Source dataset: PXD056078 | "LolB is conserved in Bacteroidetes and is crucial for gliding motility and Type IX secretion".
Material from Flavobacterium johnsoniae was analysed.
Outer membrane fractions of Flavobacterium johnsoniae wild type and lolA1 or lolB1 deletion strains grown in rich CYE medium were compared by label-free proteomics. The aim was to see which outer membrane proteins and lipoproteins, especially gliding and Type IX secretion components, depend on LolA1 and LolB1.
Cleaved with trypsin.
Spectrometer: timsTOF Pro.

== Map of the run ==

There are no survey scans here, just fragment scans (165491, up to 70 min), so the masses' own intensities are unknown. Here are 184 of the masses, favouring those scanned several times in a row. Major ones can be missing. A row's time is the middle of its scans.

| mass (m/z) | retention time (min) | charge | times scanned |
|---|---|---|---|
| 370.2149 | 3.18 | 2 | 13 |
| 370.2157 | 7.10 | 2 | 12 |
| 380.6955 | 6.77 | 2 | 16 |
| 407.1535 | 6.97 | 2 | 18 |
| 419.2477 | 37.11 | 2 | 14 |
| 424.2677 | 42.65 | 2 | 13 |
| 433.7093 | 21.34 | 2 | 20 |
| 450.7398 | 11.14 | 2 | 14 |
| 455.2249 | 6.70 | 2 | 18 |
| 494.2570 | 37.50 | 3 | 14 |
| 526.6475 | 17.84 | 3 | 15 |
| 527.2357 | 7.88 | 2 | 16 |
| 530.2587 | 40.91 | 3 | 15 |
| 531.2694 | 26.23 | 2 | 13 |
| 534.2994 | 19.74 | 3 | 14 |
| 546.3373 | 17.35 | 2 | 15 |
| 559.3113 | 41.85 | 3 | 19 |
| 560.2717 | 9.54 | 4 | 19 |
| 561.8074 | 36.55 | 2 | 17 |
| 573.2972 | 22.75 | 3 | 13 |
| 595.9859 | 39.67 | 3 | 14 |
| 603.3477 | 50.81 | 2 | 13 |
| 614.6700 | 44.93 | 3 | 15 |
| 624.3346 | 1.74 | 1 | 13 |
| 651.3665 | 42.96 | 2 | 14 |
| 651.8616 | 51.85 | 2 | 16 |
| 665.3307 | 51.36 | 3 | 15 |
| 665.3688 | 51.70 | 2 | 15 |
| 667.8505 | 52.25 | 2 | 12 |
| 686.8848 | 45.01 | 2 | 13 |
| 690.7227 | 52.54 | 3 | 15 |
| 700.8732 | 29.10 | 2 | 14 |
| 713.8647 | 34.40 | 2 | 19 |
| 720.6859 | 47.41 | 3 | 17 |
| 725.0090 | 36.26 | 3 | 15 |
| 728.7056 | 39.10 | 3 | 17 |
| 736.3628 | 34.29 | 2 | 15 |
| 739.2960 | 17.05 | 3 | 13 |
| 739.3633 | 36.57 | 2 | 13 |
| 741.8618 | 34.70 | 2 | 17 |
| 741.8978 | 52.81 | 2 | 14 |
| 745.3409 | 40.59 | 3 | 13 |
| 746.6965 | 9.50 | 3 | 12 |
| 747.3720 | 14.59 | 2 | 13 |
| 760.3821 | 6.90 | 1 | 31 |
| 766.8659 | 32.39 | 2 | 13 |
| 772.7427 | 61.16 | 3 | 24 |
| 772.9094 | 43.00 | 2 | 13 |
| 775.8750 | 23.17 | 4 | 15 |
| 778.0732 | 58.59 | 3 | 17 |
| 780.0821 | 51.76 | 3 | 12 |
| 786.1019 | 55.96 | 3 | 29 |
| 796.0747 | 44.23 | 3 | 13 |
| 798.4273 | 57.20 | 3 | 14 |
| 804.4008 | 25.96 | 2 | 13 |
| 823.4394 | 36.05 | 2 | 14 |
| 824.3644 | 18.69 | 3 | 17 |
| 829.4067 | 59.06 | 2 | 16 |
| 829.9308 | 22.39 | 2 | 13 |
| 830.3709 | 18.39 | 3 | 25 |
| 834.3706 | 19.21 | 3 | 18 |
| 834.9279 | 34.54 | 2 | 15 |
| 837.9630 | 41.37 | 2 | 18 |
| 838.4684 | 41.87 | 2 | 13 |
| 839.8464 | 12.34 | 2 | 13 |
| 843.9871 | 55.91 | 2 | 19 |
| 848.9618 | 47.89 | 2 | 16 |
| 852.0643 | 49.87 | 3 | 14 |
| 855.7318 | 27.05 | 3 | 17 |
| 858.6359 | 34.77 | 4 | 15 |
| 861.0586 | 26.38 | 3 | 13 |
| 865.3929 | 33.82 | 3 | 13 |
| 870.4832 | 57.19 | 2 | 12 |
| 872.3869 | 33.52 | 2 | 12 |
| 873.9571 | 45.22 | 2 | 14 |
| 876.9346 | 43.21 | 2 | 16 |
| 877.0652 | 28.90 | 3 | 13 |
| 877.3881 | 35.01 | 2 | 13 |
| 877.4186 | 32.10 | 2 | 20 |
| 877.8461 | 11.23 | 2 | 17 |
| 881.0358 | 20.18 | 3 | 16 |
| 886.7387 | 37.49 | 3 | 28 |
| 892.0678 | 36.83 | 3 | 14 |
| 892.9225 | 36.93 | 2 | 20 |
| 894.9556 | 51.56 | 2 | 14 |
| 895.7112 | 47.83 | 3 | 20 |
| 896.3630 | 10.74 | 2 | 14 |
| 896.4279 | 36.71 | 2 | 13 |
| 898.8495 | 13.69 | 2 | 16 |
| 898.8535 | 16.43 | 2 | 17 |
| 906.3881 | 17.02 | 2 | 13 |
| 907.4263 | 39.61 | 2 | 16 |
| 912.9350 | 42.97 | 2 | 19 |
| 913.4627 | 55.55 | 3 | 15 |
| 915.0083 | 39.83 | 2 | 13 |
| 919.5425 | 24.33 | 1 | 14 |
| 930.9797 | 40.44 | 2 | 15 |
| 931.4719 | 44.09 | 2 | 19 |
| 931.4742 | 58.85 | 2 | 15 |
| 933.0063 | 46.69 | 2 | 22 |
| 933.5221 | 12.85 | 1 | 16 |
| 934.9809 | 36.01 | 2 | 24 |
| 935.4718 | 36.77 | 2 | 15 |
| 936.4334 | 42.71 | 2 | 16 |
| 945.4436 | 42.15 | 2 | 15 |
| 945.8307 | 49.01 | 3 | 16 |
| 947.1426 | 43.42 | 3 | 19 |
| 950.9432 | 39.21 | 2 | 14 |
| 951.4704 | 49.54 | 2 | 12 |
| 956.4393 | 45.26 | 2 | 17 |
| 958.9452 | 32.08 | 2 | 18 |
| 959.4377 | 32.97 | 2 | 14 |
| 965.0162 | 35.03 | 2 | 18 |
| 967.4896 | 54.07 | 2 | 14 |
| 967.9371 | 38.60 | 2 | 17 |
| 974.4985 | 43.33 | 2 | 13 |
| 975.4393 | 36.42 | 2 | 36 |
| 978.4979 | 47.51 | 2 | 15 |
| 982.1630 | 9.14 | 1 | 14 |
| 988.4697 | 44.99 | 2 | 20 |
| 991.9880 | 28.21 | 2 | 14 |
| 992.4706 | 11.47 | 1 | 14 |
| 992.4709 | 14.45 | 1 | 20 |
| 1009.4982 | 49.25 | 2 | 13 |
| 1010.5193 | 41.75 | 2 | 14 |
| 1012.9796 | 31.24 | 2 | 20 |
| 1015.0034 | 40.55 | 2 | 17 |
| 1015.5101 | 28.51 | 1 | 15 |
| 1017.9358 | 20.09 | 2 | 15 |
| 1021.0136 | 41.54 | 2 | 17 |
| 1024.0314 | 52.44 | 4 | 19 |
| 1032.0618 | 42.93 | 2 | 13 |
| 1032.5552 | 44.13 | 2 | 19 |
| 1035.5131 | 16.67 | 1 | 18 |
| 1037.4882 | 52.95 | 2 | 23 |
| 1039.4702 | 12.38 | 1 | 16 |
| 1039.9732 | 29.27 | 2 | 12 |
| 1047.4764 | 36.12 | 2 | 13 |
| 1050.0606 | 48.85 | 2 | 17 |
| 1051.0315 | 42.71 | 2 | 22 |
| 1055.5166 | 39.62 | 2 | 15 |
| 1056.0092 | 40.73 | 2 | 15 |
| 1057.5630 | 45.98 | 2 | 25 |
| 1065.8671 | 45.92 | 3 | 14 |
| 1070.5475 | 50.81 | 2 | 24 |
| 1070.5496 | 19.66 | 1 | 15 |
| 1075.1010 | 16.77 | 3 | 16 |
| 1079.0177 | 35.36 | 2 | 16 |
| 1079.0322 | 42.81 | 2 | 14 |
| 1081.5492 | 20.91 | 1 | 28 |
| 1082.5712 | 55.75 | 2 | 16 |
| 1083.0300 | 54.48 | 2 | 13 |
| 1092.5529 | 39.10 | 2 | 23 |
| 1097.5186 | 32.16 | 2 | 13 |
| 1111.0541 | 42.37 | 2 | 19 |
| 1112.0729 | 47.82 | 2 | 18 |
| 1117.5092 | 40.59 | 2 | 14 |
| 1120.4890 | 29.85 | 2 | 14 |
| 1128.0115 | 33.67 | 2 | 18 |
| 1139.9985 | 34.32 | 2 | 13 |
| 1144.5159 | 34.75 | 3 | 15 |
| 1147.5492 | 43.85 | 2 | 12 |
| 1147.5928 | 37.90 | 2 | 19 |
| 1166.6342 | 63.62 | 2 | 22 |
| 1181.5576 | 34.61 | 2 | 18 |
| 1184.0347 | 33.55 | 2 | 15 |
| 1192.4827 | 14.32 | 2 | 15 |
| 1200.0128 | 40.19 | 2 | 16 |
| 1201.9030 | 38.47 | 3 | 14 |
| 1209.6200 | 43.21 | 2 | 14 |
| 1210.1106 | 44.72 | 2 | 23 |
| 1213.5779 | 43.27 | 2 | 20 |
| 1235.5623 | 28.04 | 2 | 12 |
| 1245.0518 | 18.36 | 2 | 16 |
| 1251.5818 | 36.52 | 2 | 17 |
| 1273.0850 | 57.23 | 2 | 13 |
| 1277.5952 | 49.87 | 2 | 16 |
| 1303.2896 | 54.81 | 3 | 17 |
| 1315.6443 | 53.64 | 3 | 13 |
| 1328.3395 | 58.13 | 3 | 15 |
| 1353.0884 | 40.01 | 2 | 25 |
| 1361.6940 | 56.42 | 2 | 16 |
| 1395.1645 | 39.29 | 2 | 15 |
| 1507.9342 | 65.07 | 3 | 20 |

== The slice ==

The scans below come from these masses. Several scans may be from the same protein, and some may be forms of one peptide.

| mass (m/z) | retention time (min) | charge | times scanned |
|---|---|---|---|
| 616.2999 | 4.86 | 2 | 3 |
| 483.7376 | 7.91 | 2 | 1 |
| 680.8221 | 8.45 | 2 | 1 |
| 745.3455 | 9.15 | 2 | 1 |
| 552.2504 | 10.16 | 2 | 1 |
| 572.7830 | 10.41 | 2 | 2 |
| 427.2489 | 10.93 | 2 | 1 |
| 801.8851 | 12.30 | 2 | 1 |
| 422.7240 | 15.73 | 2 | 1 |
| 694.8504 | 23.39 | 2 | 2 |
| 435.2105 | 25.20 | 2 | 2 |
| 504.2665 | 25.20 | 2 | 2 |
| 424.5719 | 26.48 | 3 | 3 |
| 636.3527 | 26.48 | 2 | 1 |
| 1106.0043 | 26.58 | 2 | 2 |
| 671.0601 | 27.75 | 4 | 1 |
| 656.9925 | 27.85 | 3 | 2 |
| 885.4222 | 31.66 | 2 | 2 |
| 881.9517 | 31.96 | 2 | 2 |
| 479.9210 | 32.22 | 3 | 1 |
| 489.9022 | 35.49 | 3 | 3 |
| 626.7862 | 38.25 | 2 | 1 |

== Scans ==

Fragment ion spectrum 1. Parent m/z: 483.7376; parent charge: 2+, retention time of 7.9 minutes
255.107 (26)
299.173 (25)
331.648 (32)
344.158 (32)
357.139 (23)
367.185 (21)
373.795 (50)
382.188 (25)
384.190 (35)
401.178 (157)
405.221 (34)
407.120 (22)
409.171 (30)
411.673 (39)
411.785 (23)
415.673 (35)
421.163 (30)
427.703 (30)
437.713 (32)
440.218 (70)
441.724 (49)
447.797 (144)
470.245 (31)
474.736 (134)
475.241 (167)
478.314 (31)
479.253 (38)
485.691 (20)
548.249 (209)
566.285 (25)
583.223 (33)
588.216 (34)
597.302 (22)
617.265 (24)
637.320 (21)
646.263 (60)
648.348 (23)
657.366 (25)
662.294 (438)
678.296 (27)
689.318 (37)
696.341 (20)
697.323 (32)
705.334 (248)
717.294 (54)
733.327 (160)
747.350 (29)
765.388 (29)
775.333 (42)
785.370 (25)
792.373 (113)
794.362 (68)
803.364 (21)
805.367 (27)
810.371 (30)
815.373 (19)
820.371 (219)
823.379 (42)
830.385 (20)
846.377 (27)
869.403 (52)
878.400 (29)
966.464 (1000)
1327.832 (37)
Interpretation: RDEFNASK
Confidence in the match: 0.99
Could also be: none in contention
From: Chromosome segregation protein (Fjoh_2587, A5FGQ3)
Annotation: [(566.285, "y(5)+"), (810.371, "y(7)+"), (401.178, "b(3)+"), (548.249, "b(4)+"), (662.294, "b(5)+"), (331.648, "b(5)++"), (733.327, "b(6)+"), (820.371, "b(7)+"), (678.296, "y(6)-NH3+"), (255.107, "b(2)-NH3+"), (705.334, "a(6)+"), (474.736, "p-H2O++"), (966.464, "p+")]

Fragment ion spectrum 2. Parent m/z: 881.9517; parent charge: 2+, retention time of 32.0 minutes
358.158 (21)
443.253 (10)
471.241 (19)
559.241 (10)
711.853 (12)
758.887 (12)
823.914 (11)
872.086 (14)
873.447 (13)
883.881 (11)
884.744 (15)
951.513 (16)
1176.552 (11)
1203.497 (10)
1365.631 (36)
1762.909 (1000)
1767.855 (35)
Interpretation: VEELVNETDVNKAFR
Confidence in the match: 0.60
Could also be: another sequence or form, 0.40
From: Chromosome segregation protein (Fjoh_2587, A5FGQ3), if the peptide is right
Annotation: [(358.158, "b(3)+"), (471.241, "b(4)+"), (1176.552, "y(10)-NH3+"), (758.887, "y(13)-H2O++"), (823.914, "y(14)-NH3++"), (443.253, "a(4)+"), (873.447, "p-NH3++")]

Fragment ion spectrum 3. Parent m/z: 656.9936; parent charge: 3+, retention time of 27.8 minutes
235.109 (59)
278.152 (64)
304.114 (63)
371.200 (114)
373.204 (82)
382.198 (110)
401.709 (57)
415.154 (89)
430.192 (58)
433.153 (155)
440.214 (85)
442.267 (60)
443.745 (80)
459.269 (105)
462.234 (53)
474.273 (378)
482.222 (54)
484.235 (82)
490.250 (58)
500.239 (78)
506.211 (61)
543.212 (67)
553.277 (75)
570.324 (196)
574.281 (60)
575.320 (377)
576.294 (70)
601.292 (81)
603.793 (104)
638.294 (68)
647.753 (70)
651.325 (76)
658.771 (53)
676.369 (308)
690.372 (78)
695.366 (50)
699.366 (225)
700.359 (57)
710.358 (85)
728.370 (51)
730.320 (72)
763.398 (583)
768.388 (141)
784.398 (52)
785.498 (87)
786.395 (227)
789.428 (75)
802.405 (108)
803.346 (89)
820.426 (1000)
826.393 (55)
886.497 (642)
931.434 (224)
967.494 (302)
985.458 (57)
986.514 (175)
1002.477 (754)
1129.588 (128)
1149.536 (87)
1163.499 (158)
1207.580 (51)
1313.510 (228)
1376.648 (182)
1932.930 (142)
Interpretation: AKELQESTDFGSTTPVMK
Confidence in the match: 0.99
Could also be: none in contention
From: Chromosome segregation protein (Fjoh_2587, A5FGQ3)
Annotation: [(278.152, "y(2)+"), (474.273, "y(4)+"), (575.320, "y(5)+"), (676.369, "y(6)+"), (763.398, "y(7)+"), (382.198, "y(7)++"), (820.426, "y(8)+"), (967.494, "y(9)+"), (442.267, "b(4)+"), (570.324, "b(5)+"), (699.366, "b(6)+"), (786.395, "b(7)+"), (1002.477, "b(9)+"), (1149.536, "b(10)+"), (603.793, "b(11)++"), (373.204, "y(7)-H2O++"), (802.405, "y(8)-H2O+"), (401.709, "y(8)-H2O++"), (768.388, "b(7)-H2O+"), (985.458, "b(9)-NH3+"), (638.294, "b(12)-H2O++"), (1376.648, "b(13)-H2O+"), (651.325, "p-NH3+++"), (304.114, "STD internal"), (433.153, "ESTD internal")]

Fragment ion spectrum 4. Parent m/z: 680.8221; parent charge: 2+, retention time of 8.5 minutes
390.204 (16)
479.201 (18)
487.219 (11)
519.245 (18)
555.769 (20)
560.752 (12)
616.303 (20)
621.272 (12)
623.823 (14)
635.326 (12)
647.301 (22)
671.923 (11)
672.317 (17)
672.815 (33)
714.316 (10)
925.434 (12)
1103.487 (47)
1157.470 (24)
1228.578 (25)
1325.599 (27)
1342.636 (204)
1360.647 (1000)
Interpretation: EKNDNLQEADGK
Confidence in the match: 0.90
Could also be: none in contention
From: Chromosome segregation protein (Fjoh_2587, A5FGQ3)
Annotation: [(390.204, "y(4)+"), (519.245, "y(5)+"), (647.301, "y(6)+"), (1103.487, "y(10)+"), (616.303, "y(11)++"), (487.219, "b(4)+"), (672.317, "p-NH3++"), (1360.647, "p+")]

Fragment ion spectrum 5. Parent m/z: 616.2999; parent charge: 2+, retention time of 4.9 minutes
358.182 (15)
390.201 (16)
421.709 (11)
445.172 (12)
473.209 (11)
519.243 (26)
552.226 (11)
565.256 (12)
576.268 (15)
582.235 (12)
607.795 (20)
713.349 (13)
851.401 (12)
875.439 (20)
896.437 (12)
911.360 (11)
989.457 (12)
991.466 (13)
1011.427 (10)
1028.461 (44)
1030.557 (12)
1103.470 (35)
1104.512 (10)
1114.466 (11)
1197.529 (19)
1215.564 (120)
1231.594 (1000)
Interpretation: KNDNLQEADGK
Confidence in the match: 0.80
Could also be: another sequence or form, 0.20
From: Chromosome segregation protein (Fjoh_2587, A5FGQ3), if the peptide is right
Annotation: [(390.201, "y(4)+"), (519.243, "y(5)+"), (989.457, "y(9)+"), (713.349, "b(6)+"), (421.709, "b(7)++"), (1028.461, "b(9)+"), (1011.427, "b(9)-NH3+"), (607.795, "p-NH3++"), (1231.594, "p+")]

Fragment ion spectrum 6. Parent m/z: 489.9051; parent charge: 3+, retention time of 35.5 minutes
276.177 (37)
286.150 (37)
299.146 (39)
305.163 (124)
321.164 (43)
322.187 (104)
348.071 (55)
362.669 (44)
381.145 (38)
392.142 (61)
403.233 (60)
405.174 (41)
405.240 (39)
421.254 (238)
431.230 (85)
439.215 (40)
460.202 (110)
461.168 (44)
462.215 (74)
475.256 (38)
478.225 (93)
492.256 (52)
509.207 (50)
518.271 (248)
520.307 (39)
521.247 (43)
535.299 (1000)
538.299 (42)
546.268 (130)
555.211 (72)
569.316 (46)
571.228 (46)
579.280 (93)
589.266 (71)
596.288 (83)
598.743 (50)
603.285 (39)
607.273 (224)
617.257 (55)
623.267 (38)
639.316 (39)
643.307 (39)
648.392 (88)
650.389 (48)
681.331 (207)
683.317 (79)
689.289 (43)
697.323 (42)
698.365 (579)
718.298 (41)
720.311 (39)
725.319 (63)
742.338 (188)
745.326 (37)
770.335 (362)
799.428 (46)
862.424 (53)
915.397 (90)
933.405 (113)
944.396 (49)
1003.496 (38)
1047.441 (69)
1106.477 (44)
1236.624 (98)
Interpretation: SKFDEYYNVFR
Confidence in the match: 0.99
Could also be: none in contention
From: Chromosome segregation protein (Fjoh_2587, A5FGQ3)
Annotation: [(322.187, "y(2)+"), (421.254, "y(3)+"), (535.299, "y(4)+"), (698.365, "y(5)+"), (478.225, "b(4)+"), (607.273, "b(5)+"), (770.335, "b(6)+"), (933.405, "b(7)+"), (1047.441, "b(8)+"), (305.163, "y(2)-NH3+"), (518.271, "y(4)-NH3+"), (681.331, "y(5)-NH3+"), (589.266, "b(5)-H2O+"), (915.397, "b(7)-H2O+"), (579.280, "a(5)+"), (742.338, "a(6)+"), (392.142, "FDE internal"), (555.211, "FDEY internal")]

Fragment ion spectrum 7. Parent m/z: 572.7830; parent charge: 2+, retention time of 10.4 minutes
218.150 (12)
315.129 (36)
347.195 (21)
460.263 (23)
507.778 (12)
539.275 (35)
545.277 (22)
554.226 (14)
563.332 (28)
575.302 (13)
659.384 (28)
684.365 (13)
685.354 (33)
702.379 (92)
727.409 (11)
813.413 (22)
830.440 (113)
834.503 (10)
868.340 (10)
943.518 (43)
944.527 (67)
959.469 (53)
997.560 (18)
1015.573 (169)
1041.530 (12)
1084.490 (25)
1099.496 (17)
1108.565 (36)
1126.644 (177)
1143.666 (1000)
Interpretation: ANEQQNLEAK
Confidence in the match: 0.99
Could also be: none in contention
From: Chromosome segregation protein (Fjoh_2587, A5FGQ3)
Annotation: [(218.150, "y(2)+"), (347.195, "y(3)+"), (702.379, "y(6)+"), (830.440, "y(7)+"), (959.469, "y(8)+"), (315.129, "b(3)+"), (684.365, "y(6)-H2O+"), (685.354, "y(6)-NH3+"), (813.413, "y(7)-NH3+"), (554.226, "b(5)-NH3+")]

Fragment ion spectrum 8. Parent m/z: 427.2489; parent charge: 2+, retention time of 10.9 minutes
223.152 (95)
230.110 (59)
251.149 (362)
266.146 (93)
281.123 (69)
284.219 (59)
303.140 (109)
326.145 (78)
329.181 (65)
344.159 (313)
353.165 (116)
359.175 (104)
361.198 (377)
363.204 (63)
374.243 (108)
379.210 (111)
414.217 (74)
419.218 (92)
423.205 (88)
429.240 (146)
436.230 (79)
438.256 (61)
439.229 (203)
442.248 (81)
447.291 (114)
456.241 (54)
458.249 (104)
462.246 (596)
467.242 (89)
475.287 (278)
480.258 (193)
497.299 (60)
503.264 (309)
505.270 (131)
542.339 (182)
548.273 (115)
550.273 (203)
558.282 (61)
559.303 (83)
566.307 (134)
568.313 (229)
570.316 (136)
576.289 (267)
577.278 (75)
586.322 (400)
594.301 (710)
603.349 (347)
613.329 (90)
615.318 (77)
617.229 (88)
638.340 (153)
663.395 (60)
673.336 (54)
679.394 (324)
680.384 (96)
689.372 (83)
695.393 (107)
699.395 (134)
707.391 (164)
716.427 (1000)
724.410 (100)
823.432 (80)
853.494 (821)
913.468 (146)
Interpretation: HLQTNLK
Confidence in the match: 0.99
Could also be: none in contention
From: Chromosome segregation protein (Fjoh_2587, A5FGQ3)
Annotation: [(374.243, "y(3)+"), (475.287, "y(4)+"), (603.349, "y(5)+"), (716.427, "y(6)+"), (251.149, "b(2)+"), (379.210, "b(3)+"), (480.258, "b(4)+"), (594.301, "b(5)+"), (707.391, "b(6)+"), (586.322, "y(5)-NH3+"), (699.395, "y(6)-NH3+"), (361.198, "b(3)-H2O+"), (462.246, "b(4)-H2O+"), (576.289, "b(5)-H2O+"), (577.278, "b(5)-NH3+"), (689.372, "b(6)-H2O+"), (223.152, "a(2)+"), (566.307, "a(5)+"), (679.394, "a(6)+"), (853.494, "p+"), (326.145, "QTN-H2O internal"), (329.181, "TNL internal"), (344.159, "QTN internal")]

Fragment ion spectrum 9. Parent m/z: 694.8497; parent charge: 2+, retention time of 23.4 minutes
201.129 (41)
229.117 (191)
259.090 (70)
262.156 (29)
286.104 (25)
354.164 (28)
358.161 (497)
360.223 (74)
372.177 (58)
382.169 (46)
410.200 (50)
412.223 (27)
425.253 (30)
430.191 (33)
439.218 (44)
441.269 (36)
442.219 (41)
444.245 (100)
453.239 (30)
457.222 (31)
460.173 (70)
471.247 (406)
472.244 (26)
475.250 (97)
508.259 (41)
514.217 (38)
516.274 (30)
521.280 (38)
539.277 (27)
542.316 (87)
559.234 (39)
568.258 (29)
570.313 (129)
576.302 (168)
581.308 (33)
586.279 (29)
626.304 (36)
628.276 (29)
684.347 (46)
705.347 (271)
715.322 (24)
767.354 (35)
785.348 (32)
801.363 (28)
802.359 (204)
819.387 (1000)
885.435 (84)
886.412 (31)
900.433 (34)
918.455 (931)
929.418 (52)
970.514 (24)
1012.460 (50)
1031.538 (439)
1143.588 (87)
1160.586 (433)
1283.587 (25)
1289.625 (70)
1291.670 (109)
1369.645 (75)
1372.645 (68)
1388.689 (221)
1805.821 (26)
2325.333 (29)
Interpretation: VEELVNETDVNK
Confidence in the match: 0.99
Could also be: none in contention
From: Chromosome segregation protein (Fjoh_2587, A5FGQ3)
Annotation: [(360.223, "y(3)+"), (475.250, "y(4)+"), (576.302, "y(5)+"), (705.347, "y(6)+"), (819.387, "y(7)+"), (410.200, "y(7)++"), (918.455, "y(8)+"), (1031.538, "y(9)+"), (516.274, "y(9)++"), (1160.586, "y(10)+"), (1289.625, "y(11)+"), (229.117, "b(2)+"), (358.161, "b(3)+"), (471.247, "b(4)+"), (570.313, "b(5)+"), (684.347, "b(6)+"), (801.363, "y(7)-H2O+"), (802.359, "y(7)-NH3+"), (900.433, "y(8)-H2O+"), (453.239, "b(4)-H2O+"), (1012.460, "b(9)-NH3+"), (542.316, "a(5)+"), (1388.689, "p+"), (354.164, "EEL-H2O internal"), (372.177, "EEL internal"), (430.191, "TDVN internal")]

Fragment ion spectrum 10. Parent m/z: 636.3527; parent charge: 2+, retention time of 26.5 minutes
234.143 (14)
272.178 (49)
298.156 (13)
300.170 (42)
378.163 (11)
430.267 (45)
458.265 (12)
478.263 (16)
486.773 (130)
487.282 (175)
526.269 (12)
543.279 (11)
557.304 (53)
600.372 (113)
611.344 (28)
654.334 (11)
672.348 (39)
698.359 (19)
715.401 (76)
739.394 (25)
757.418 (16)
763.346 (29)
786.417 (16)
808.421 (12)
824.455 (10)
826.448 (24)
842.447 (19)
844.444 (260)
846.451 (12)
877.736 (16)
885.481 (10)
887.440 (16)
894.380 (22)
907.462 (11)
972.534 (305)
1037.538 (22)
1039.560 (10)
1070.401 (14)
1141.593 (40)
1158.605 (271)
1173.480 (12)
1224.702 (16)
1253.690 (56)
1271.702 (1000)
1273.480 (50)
Interpretation: IWKEDIGPVSK
Confidence in the match: 0.50
Could also be: LWKEDIGPVSK, 0.50
From: Chromosome segregation protein (Fjoh_2587, A5FGQ3)
Annotation for the leading candidate: [(234.143, "y(2)+"), (430.267, "y(4)+"), (487.282, "y(5)+"), (600.372, "y(6)+"), (715.401, "y(7)+"), (844.444, "y(8)+"), (972.534, "y(9)+"), (486.773, "y(9)++"), (1158.605, "y(10)+"), (300.170, "b(2)+"), (557.304, "b(4)+"), (672.348, "b(5)+"), (842.447, "b(7)+"), (698.359, "y(7)-NH3+"), (478.263, "y(9)-NH3++"), (1141.593, "y(10)-NH3+"), (654.334, "b(5)-H2O+"), (272.178, "a(2)+"), (1271.702, "p+")]

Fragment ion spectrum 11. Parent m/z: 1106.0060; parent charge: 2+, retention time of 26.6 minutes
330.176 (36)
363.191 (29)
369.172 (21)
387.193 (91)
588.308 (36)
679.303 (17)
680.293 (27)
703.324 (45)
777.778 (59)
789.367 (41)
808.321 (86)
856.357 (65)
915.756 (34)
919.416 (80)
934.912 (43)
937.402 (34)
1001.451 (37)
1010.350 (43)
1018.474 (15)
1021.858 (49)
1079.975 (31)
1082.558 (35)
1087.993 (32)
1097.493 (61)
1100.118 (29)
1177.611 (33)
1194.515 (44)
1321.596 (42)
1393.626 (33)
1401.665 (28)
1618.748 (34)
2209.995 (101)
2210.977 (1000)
Interpretation: SGIEISDSTQSNAIENSDSEK
Confidence in the match: 0.90
Could also be: none in contention
From: Chromosome segregation protein (Fjoh_2587, A5FGQ3)
Annotation: [(363.191, "y(3)+"), (679.303, "y(6)+"), (808.321, "y(7)+"), (1321.596, "y(12)+"), (856.357, "y(16)++"), (387.193, "b(4)+"), (789.367, "b(8)+"), (1018.474, "b(10)+"), (703.324, "y(13)-NH3++"), (369.172, "b(4)-H2O+"), (1001.451, "b(10)-NH3+"), (1097.493, "p-NH3++")]

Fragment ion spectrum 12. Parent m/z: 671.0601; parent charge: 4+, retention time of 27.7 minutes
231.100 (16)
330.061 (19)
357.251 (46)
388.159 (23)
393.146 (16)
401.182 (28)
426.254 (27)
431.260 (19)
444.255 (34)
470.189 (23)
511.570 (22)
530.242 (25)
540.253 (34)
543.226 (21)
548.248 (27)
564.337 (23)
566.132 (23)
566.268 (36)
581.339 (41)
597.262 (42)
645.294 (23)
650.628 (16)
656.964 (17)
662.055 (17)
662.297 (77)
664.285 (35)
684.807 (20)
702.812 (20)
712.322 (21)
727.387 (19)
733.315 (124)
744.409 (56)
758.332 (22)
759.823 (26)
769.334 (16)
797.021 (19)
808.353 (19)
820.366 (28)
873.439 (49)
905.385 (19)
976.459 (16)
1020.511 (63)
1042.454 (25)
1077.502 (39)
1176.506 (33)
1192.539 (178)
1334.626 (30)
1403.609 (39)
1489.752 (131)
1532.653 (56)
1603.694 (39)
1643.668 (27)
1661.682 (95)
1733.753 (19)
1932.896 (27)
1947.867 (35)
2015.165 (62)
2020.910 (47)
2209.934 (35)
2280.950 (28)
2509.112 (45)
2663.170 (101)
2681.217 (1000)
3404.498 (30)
Against scan 1, the neutral mass is about 1714.75 Da heavier. Recurring here: scan 1's b(3)+, b(4)+, b(5)+, b(6)+ and b(7)+.
Interpretation: RDEFNASKEDPNEEFEYHSPLK
Confidence in the match: 0.99
Could also be: none in contention
From: Chromosome segregation protein (Fjoh_2587, A5FGQ3)
Annotation: [(357.251, "y(3)+"), (581.339, "y(5)+"), (744.409, "y(6)+"), (873.439, "y(7)+"), (1020.511, "y(8)+"), (1733.753, "y(14)+"), (401.182, "b(3)+"), (548.248, "b(4)+"), (662.297, "b(5)+"), (733.315, "b(6)+"), (820.366, "b(7)+"), (1077.502, "b(9)+"), (1192.539, "b(10)+"), (645.294, "b(11)++"), (1403.609, "b(12)+"), (1532.653, "b(13)+"), (1661.682, "b(14)+"), (727.387, "y(6)-NH3+"), (566.268, "y(9)-H2O++"), (530.242, "b(4)-H2O+"), (758.332, "b(13)-NH3++"), (1643.668, "b(14)-H2O+"), (2681.217, "p+"), (470.189, "PNEE internal")]

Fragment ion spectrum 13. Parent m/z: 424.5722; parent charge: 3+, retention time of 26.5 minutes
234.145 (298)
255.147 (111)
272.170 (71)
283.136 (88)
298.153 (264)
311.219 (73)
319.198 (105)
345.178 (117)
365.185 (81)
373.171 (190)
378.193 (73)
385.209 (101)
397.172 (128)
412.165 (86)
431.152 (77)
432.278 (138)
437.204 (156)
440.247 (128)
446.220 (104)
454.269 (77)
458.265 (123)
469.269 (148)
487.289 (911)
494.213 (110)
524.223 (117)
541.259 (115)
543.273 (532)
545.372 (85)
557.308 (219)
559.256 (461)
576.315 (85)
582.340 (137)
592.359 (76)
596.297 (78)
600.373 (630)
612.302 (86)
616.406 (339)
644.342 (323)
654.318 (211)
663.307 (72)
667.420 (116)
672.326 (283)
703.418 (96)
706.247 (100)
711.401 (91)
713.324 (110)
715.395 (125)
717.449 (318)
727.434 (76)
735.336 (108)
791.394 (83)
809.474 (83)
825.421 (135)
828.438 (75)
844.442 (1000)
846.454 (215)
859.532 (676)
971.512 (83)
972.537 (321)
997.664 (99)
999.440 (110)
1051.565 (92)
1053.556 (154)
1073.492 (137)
Interpretation: IWKEDIGPVSK
Confidence in the match: 0.50
Could also be: LWKEDIGPVSK, 0.50
From: Chromosome segregation protein (Fjoh_2587, A5FGQ3)
Annotation for the leading candidate: [(234.145, "y(2)+"), (487.289, "y(5)+"), (600.373, "y(6)+"), (715.395, "y(7)+"), (844.442, "y(8)+"), (972.537, "y(9)+"), (557.308, "b(4)+"), (825.421, "b(7)-NH3+"), (373.171, "KED internal")]

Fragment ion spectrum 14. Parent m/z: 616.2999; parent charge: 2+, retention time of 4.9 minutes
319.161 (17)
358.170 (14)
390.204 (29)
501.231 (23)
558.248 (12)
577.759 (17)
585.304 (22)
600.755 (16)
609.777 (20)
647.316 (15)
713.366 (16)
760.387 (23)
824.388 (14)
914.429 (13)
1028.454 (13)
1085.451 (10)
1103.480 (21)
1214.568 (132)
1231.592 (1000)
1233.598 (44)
Compared with scan 4, this peptide measures about 129.04 Da lighter. Shared peaks include scan 4's y(4)+ and y(10)+. Moved by the same mass: that scan's b(4)+ to 358.170 (b(3)+ here).
Interpretation: KNDNLQEADGK
Confidence in the match: 0.90
Could also be: none in contention
From: Chromosome segregation protein (Fjoh_2587, A5FGQ3)
Annotation: [(319.161, "y(3)+"), (390.204, "y(4)+"), (760.387, "y(7)+"), (1103.480, "y(10)+"), (358.170, "b(3)+"), (585.304, "b(5)+"), (713.366, "b(6)+"), (1028.454, "b(9)+"), (501.231, "y(5)-H2O+"), (824.388, "b(7)-H2O+"), (1231.592, "p+")]

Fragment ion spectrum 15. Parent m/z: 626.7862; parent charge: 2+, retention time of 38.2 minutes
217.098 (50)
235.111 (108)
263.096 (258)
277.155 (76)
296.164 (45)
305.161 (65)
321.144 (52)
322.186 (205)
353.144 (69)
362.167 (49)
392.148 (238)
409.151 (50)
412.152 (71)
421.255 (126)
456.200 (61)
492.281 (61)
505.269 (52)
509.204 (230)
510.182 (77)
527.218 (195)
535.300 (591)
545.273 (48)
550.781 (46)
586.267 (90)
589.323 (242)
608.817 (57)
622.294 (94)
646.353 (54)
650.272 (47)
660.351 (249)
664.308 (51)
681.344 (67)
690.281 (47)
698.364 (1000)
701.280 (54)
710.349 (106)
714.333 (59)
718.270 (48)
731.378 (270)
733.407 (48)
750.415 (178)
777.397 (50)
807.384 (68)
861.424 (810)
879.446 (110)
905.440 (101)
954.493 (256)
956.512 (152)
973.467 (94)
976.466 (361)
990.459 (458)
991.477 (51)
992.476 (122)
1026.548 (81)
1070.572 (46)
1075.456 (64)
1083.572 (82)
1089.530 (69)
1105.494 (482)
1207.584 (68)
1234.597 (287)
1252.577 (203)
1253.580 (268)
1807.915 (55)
Relative to scan 6, this peptide measures about 215.14 Da lighter. The peaks in common include that scan's y(2)+, y(3)+, y(4)+ and y(5)+. Moved by the same mass: that scan's b(5)+ to 392.148 (b(3)+ here), b(7)+ to 718.270 (b(5)+ here).
Interpretation: FDEYYNVFR
Confidence in the match: 0.99
Could also be: none in contention
From: Chromosome segregation protein (Fjoh_2587, A5FGQ3)
Annotation: [(322.186, "y(2)+"), (421.255, "y(3)+"), (535.300, "y(4)+"), (698.364, "y(5)+"), (861.424, "y(6)+"), (990.459, "y(7)+"), (1105.494, "y(8)+"), (392.148, "b(3)+"), (718.270, "b(5)+"), (305.161, "y(2)-NH3+"), (681.344, "y(5)-NH3+"), (235.111, "a(2)+"), (690.281, "a(5)+")]

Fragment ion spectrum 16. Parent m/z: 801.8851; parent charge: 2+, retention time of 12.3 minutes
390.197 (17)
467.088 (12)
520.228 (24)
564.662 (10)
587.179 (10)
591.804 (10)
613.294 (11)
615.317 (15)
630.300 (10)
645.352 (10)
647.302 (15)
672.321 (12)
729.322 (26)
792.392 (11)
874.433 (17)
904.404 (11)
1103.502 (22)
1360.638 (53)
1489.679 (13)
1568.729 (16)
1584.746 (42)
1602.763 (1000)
Relative to scan 4, the neutral mass is about 242.13 Da heavier. Recurring here: that scan's y(4)+, y(6)+ and y(10)+.
Interpretation: LEEKNDNLQEADGK
Confidence in the match: 0.90
Could also be: none in contention
From: Chromosome segregation protein (Fjoh_2587, A5FGQ3)
Annotation: [(390.197, "y(4)+"), (647.302, "y(6)+"), (874.433, "y(8)+"), (1103.502, "y(10)+"), (1360.638, "y(12)+"), (1489.679, "y(13)+"), (1602.763, "p+")]

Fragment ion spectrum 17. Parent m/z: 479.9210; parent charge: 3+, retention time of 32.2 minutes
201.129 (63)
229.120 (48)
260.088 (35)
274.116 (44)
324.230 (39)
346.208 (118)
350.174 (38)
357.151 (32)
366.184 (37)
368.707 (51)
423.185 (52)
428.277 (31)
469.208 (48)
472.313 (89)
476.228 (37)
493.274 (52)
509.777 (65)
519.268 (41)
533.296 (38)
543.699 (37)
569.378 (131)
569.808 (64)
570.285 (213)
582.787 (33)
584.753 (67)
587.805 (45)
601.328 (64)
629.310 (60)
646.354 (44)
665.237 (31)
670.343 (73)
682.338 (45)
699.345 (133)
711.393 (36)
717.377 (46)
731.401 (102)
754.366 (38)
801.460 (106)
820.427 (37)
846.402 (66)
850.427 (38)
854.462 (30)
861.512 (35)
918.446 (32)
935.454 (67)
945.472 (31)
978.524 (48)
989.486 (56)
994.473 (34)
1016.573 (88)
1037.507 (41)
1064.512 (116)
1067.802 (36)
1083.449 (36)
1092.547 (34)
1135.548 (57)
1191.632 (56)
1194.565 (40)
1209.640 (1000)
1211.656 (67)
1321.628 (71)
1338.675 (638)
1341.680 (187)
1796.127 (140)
Interpretation: VEALRNDFFAAGK
Confidence in the match: 0.90
Could also be: none in contention
From: Chromosome segregation protein (Fjoh_2587, A5FGQ3)
Annotation: [(346.208, "y(4)+"), (493.274, "y(5)+"), (569.808, "y(10)++"), (1209.640, "y(11)+"), (1338.675, "y(12)+"), (229.120, "b(2)+"), (945.472, "b(8)+"), (1092.547, "b(9)+"), (1191.632, "y(11)-H2O+"), (1321.628, "y(12)-NH3+"), (366.184, "FFA internal")]

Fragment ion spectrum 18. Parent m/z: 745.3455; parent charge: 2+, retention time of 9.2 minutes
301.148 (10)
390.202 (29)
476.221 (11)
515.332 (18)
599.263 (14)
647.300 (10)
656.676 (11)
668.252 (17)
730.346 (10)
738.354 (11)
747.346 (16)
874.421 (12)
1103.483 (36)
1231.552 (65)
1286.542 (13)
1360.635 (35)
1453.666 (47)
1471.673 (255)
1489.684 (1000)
Compared with scan 16, this peptide measures about 113.08 Da lighter. Recurring here: scan 16's y(4)+, y(6)+, y(8)+, y(10)+ and y(12)+.
Interpretation: EEKNDNLQEADGK
Confidence in the match: 0.90
Could also be: none in contention
From: Chromosome segregation protein (Fjoh_2587, A5FGQ3)
Annotation: [(390.202, "y(4)+"), (647.300, "y(6)+"), (874.421, "y(8)+"), (1103.483, "y(10)+"), (1360.635, "y(12)+"), (1286.542, "b(11)+"), (301.148, "y(3)-H2O+")]

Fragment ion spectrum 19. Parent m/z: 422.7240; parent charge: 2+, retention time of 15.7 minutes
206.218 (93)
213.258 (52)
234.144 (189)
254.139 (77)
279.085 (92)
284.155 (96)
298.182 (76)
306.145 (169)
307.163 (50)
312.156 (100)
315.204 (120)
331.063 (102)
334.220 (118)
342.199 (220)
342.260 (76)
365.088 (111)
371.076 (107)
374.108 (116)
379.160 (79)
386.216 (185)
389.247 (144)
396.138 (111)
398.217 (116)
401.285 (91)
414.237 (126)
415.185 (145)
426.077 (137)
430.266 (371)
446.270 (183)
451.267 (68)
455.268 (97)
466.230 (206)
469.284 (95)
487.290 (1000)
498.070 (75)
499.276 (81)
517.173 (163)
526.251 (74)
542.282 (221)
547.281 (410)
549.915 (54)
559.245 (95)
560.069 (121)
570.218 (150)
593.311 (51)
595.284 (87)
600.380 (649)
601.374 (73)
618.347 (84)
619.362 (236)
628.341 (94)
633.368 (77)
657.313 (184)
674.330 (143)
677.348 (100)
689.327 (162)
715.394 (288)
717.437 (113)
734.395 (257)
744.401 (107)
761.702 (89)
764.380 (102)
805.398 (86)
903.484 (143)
Interpretation: EDIGPVSK
Confidence in the match: 0.99
Could also be: none in contention
From: Chromosome segregation protein (Fjoh_2587, A5FGQ3)
Annotation: [(234.144, "y(2)+"), (430.266, "y(4)+"), (487.290, "y(5)+"), (600.380, "y(6)+"), (715.394, "y(7)+"), (415.185, "b(4)+"), (315.204, "y(3)-H2O+"), (469.284, "y(5)-H2O+")]

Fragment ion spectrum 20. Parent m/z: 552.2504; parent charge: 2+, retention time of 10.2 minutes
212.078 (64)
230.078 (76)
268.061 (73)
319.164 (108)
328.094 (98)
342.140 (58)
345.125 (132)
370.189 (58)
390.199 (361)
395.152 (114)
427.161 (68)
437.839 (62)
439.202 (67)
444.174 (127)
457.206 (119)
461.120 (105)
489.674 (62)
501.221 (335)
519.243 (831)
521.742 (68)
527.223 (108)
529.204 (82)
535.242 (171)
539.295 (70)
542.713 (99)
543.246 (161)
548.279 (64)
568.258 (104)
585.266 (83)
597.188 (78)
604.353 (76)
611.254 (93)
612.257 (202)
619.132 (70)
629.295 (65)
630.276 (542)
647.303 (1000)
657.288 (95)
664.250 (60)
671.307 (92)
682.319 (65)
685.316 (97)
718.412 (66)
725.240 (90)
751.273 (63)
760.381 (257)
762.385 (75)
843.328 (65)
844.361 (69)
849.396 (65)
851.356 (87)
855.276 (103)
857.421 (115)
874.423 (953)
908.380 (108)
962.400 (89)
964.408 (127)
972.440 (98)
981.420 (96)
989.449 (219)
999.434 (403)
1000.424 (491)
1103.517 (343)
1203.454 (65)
Against scan 14, the neutral mass is about 128.10 Da lighter. The peaks in common include that scan's y(3)+, y(4)+ and y(7)+. Shifted by that mass: that scan's b(3)+ to 230.078 (b(2)+ here), b(5)+ to 457.206 (b(4)+ here), b(6)+ to 585.266 (b(5)+ here).
Interpretation: NDNLQEADGK
Confidence in the match: 0.99
Could also be: none in contention
From: Chromosome segregation protein (Fjoh_2587, A5FGQ3)
Annotation: [(319.164, "y(3)+"), (390.199, "y(4)+"), (519.243, "y(5)+"), (647.303, "y(6)+"), (760.381, "y(7)+"), (874.423, "y(8)+"), (989.449, "y(9)+"), (230.078, "b(2)+"), (457.206, "b(4)+"), (585.266, "b(5)+"), (629.295, "y(6)-H2O+"), (630.276, "y(6)-NH3+"), (972.440, "y(9)-NH3+"), (543.246, "p-H2O++"), (444.174, "QEAD internal")]

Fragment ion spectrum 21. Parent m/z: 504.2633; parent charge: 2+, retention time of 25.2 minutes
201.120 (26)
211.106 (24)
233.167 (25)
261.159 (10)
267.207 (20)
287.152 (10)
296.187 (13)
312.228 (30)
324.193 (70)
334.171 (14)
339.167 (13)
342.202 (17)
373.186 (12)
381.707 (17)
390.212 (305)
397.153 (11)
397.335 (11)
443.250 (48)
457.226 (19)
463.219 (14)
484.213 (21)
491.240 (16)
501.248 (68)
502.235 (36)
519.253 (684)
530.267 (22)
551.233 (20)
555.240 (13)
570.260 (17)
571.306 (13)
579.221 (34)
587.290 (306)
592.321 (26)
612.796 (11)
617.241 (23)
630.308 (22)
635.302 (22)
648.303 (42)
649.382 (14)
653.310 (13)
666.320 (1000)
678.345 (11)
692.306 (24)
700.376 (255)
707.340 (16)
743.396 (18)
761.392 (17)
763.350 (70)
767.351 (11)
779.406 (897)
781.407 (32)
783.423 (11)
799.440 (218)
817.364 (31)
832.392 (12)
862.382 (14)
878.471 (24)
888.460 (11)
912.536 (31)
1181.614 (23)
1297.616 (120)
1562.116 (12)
Interpretation: EVLFESQR
Confidence in the match: 0.99
Could also be: none in contention
From: Chromosome segregation protein (Fjoh_2587, A5FGQ3)
Annotation: [(390.212, "y(3)+"), (519.253, "y(4)+"), (666.320, "y(5)+"), (779.406, "y(6)+"), (878.471, "y(7)+"), (342.202, "b(3)+"), (373.186, "y(3)-NH3+"), (761.392, "y(6)-H2O+"), (211.106, "b(2)-H2O+"), (324.193, "b(3)-H2O+"), (233.167, "LF-CO internal"), (261.159, "LF internal")]

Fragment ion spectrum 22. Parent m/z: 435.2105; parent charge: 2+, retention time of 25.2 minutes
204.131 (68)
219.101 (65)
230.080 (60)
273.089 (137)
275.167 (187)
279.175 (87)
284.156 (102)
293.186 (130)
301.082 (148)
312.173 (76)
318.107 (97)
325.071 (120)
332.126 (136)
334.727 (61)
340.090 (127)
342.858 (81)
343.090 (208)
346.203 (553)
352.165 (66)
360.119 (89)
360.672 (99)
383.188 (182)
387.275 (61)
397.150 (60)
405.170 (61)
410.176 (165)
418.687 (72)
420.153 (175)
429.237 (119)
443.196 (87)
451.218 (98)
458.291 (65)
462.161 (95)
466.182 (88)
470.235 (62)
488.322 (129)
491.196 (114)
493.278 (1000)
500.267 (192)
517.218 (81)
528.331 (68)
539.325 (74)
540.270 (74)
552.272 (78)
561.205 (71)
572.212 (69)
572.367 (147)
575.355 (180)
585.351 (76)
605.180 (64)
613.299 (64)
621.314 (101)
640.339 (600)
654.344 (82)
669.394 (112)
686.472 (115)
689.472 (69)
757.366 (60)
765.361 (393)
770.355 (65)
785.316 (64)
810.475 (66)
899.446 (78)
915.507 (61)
Interpretation: NDFFAAGK
Confidence in the match: 0.99
Could also be: none in contention
From: Chromosome segregation protein (Fjoh_2587, A5FGQ3)
Annotation: [(204.131, "y(2)+"), (275.167, "y(3)+"), (346.203, "y(4)+"), (493.278, "y(5)+"), (640.339, "y(6)+"), (360.119, "b(3)-NH3+")]

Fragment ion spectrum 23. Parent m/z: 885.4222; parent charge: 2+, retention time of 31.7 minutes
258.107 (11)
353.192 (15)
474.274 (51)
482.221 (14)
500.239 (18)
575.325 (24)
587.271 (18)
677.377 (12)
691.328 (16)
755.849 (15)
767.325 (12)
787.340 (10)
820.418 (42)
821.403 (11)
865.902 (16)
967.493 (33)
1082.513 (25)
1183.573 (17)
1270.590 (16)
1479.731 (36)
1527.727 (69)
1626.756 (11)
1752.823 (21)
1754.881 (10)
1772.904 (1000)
Compared with scan 3, this peptide measures about 199.13 Da lighter. The peaks in common include scan 3's y(4)+, y(5)+, y(8)+ and y(9)+. Shifted by that mass: that scan's b(6)+ to 500.239 (b(4)+ here), b(7)+ to 587.271 (b(5)+ here).
Interpretation: ELQESTDFGSTTPVMK
Confidence in the match: 0.99
Could also be: none in contention
From: Chromosome segregation protein (Fjoh_2587, A5FGQ3)
Annotation: [(474.274, "y(4)+"), (575.325, "y(5)+"), (820.418, "y(8)+"), (967.493, "y(9)+"), (1082.513, "y(10)+"), (1183.573, "y(11)+"), (1270.590, "y(12)+"), (1527.727, "y(14)+"), (500.239, "b(4)+"), (587.271, "b(5)+"), (691.328, "y(13)-H2O++"), (755.849, "y(14)-NH3++"), (482.221, "b(4)-H2O+")]

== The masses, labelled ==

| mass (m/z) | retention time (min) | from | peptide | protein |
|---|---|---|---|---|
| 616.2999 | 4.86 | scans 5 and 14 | KNDNLQEADGK | Chromosome segregation protein (A5FGQ3) |
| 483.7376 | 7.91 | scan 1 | RDEFNASK | Chromosome segregation protein (A5FGQ3) |
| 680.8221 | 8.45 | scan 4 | EKNDNLQEADGK | Chromosome segregation protein (A5FGQ3) |
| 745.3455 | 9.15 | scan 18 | EEKNDNLQEADGK | Chromosome segregation protein (A5FGQ3) |
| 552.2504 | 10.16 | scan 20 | NDNLQEADGK | Chromosome segregation protein (A5FGQ3) |
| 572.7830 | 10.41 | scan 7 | ANEQQNLEAK | Chromosome segregation protein (A5FGQ3) |
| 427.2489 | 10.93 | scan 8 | HLQTNLK | Chromosome segregation protein (A5FGQ3) |
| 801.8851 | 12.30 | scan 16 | LEEKNDNLQEADGK | Chromosome segregation protein (A5FGQ3) |
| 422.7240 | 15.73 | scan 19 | EDIGPVSK | Chromosome segregation protein (A5FGQ3) |
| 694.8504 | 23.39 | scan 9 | VEELVNETDVNK | Chromosome segregation protein (A5FGQ3) |
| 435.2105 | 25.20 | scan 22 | NDFFAAGK | Chromosome segregation protein (A5FGQ3) |
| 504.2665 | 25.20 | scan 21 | EVLFESQR | Chromosome segregation protein (A5FGQ3) |
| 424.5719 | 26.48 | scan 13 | IWKEDIGPVSK (I or L uncertain) | Chromosome segregation protein (A5FGQ3) |
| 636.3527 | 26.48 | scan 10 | IWKEDIGPVSK (I or L uncertain) | Chromosome segregation protein (A5FGQ3) |
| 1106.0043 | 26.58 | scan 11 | SGIEISDSTQSNAIENSDSEK | Chromosome segregation protein (A5FGQ3) |
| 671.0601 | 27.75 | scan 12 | RDEFNASKEDPNEEFEYHSPLK | Chromosome segregation protein (A5FGQ3) |
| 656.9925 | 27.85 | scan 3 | AKELQESTDFGSTTPVMK | Chromosome segregation protein (A5FGQ3) |
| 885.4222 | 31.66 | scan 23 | ELQESTDFGSTTPVMK | Chromosome segregation protein (A5FGQ3) |
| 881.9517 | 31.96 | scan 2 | VEELVNETDVNKAFR (uncertain) | Chromosome segregation protein (A5FGQ3), if the peptide is right |
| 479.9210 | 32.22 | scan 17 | VEALRNDFFAAGK | Chromosome segregation protein (A5FGQ3) |
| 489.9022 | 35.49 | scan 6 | SKFDEYYNVFR | Chromosome segregation protein (A5FGQ3) |
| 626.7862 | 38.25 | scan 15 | FDEYYNVFR | Chromosome segregation protein (A5FGQ3) |

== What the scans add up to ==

- Scans 1, 3, 4, 6, 7, 8, 9, 10, 11, 12, 13, 14, 15, 16, 17, 18, 19, 20, 21, 22 and 23: 20 peptides of Chromosome segregation protein (Fjoh_2587, A5FGQ3). These scans cover residues 2-36, 134-166, 175-181, 272-283, 294-304, 326-343, 371-383 and 432-449 of its 659 residues. Scans 2 and 5 may belong here too.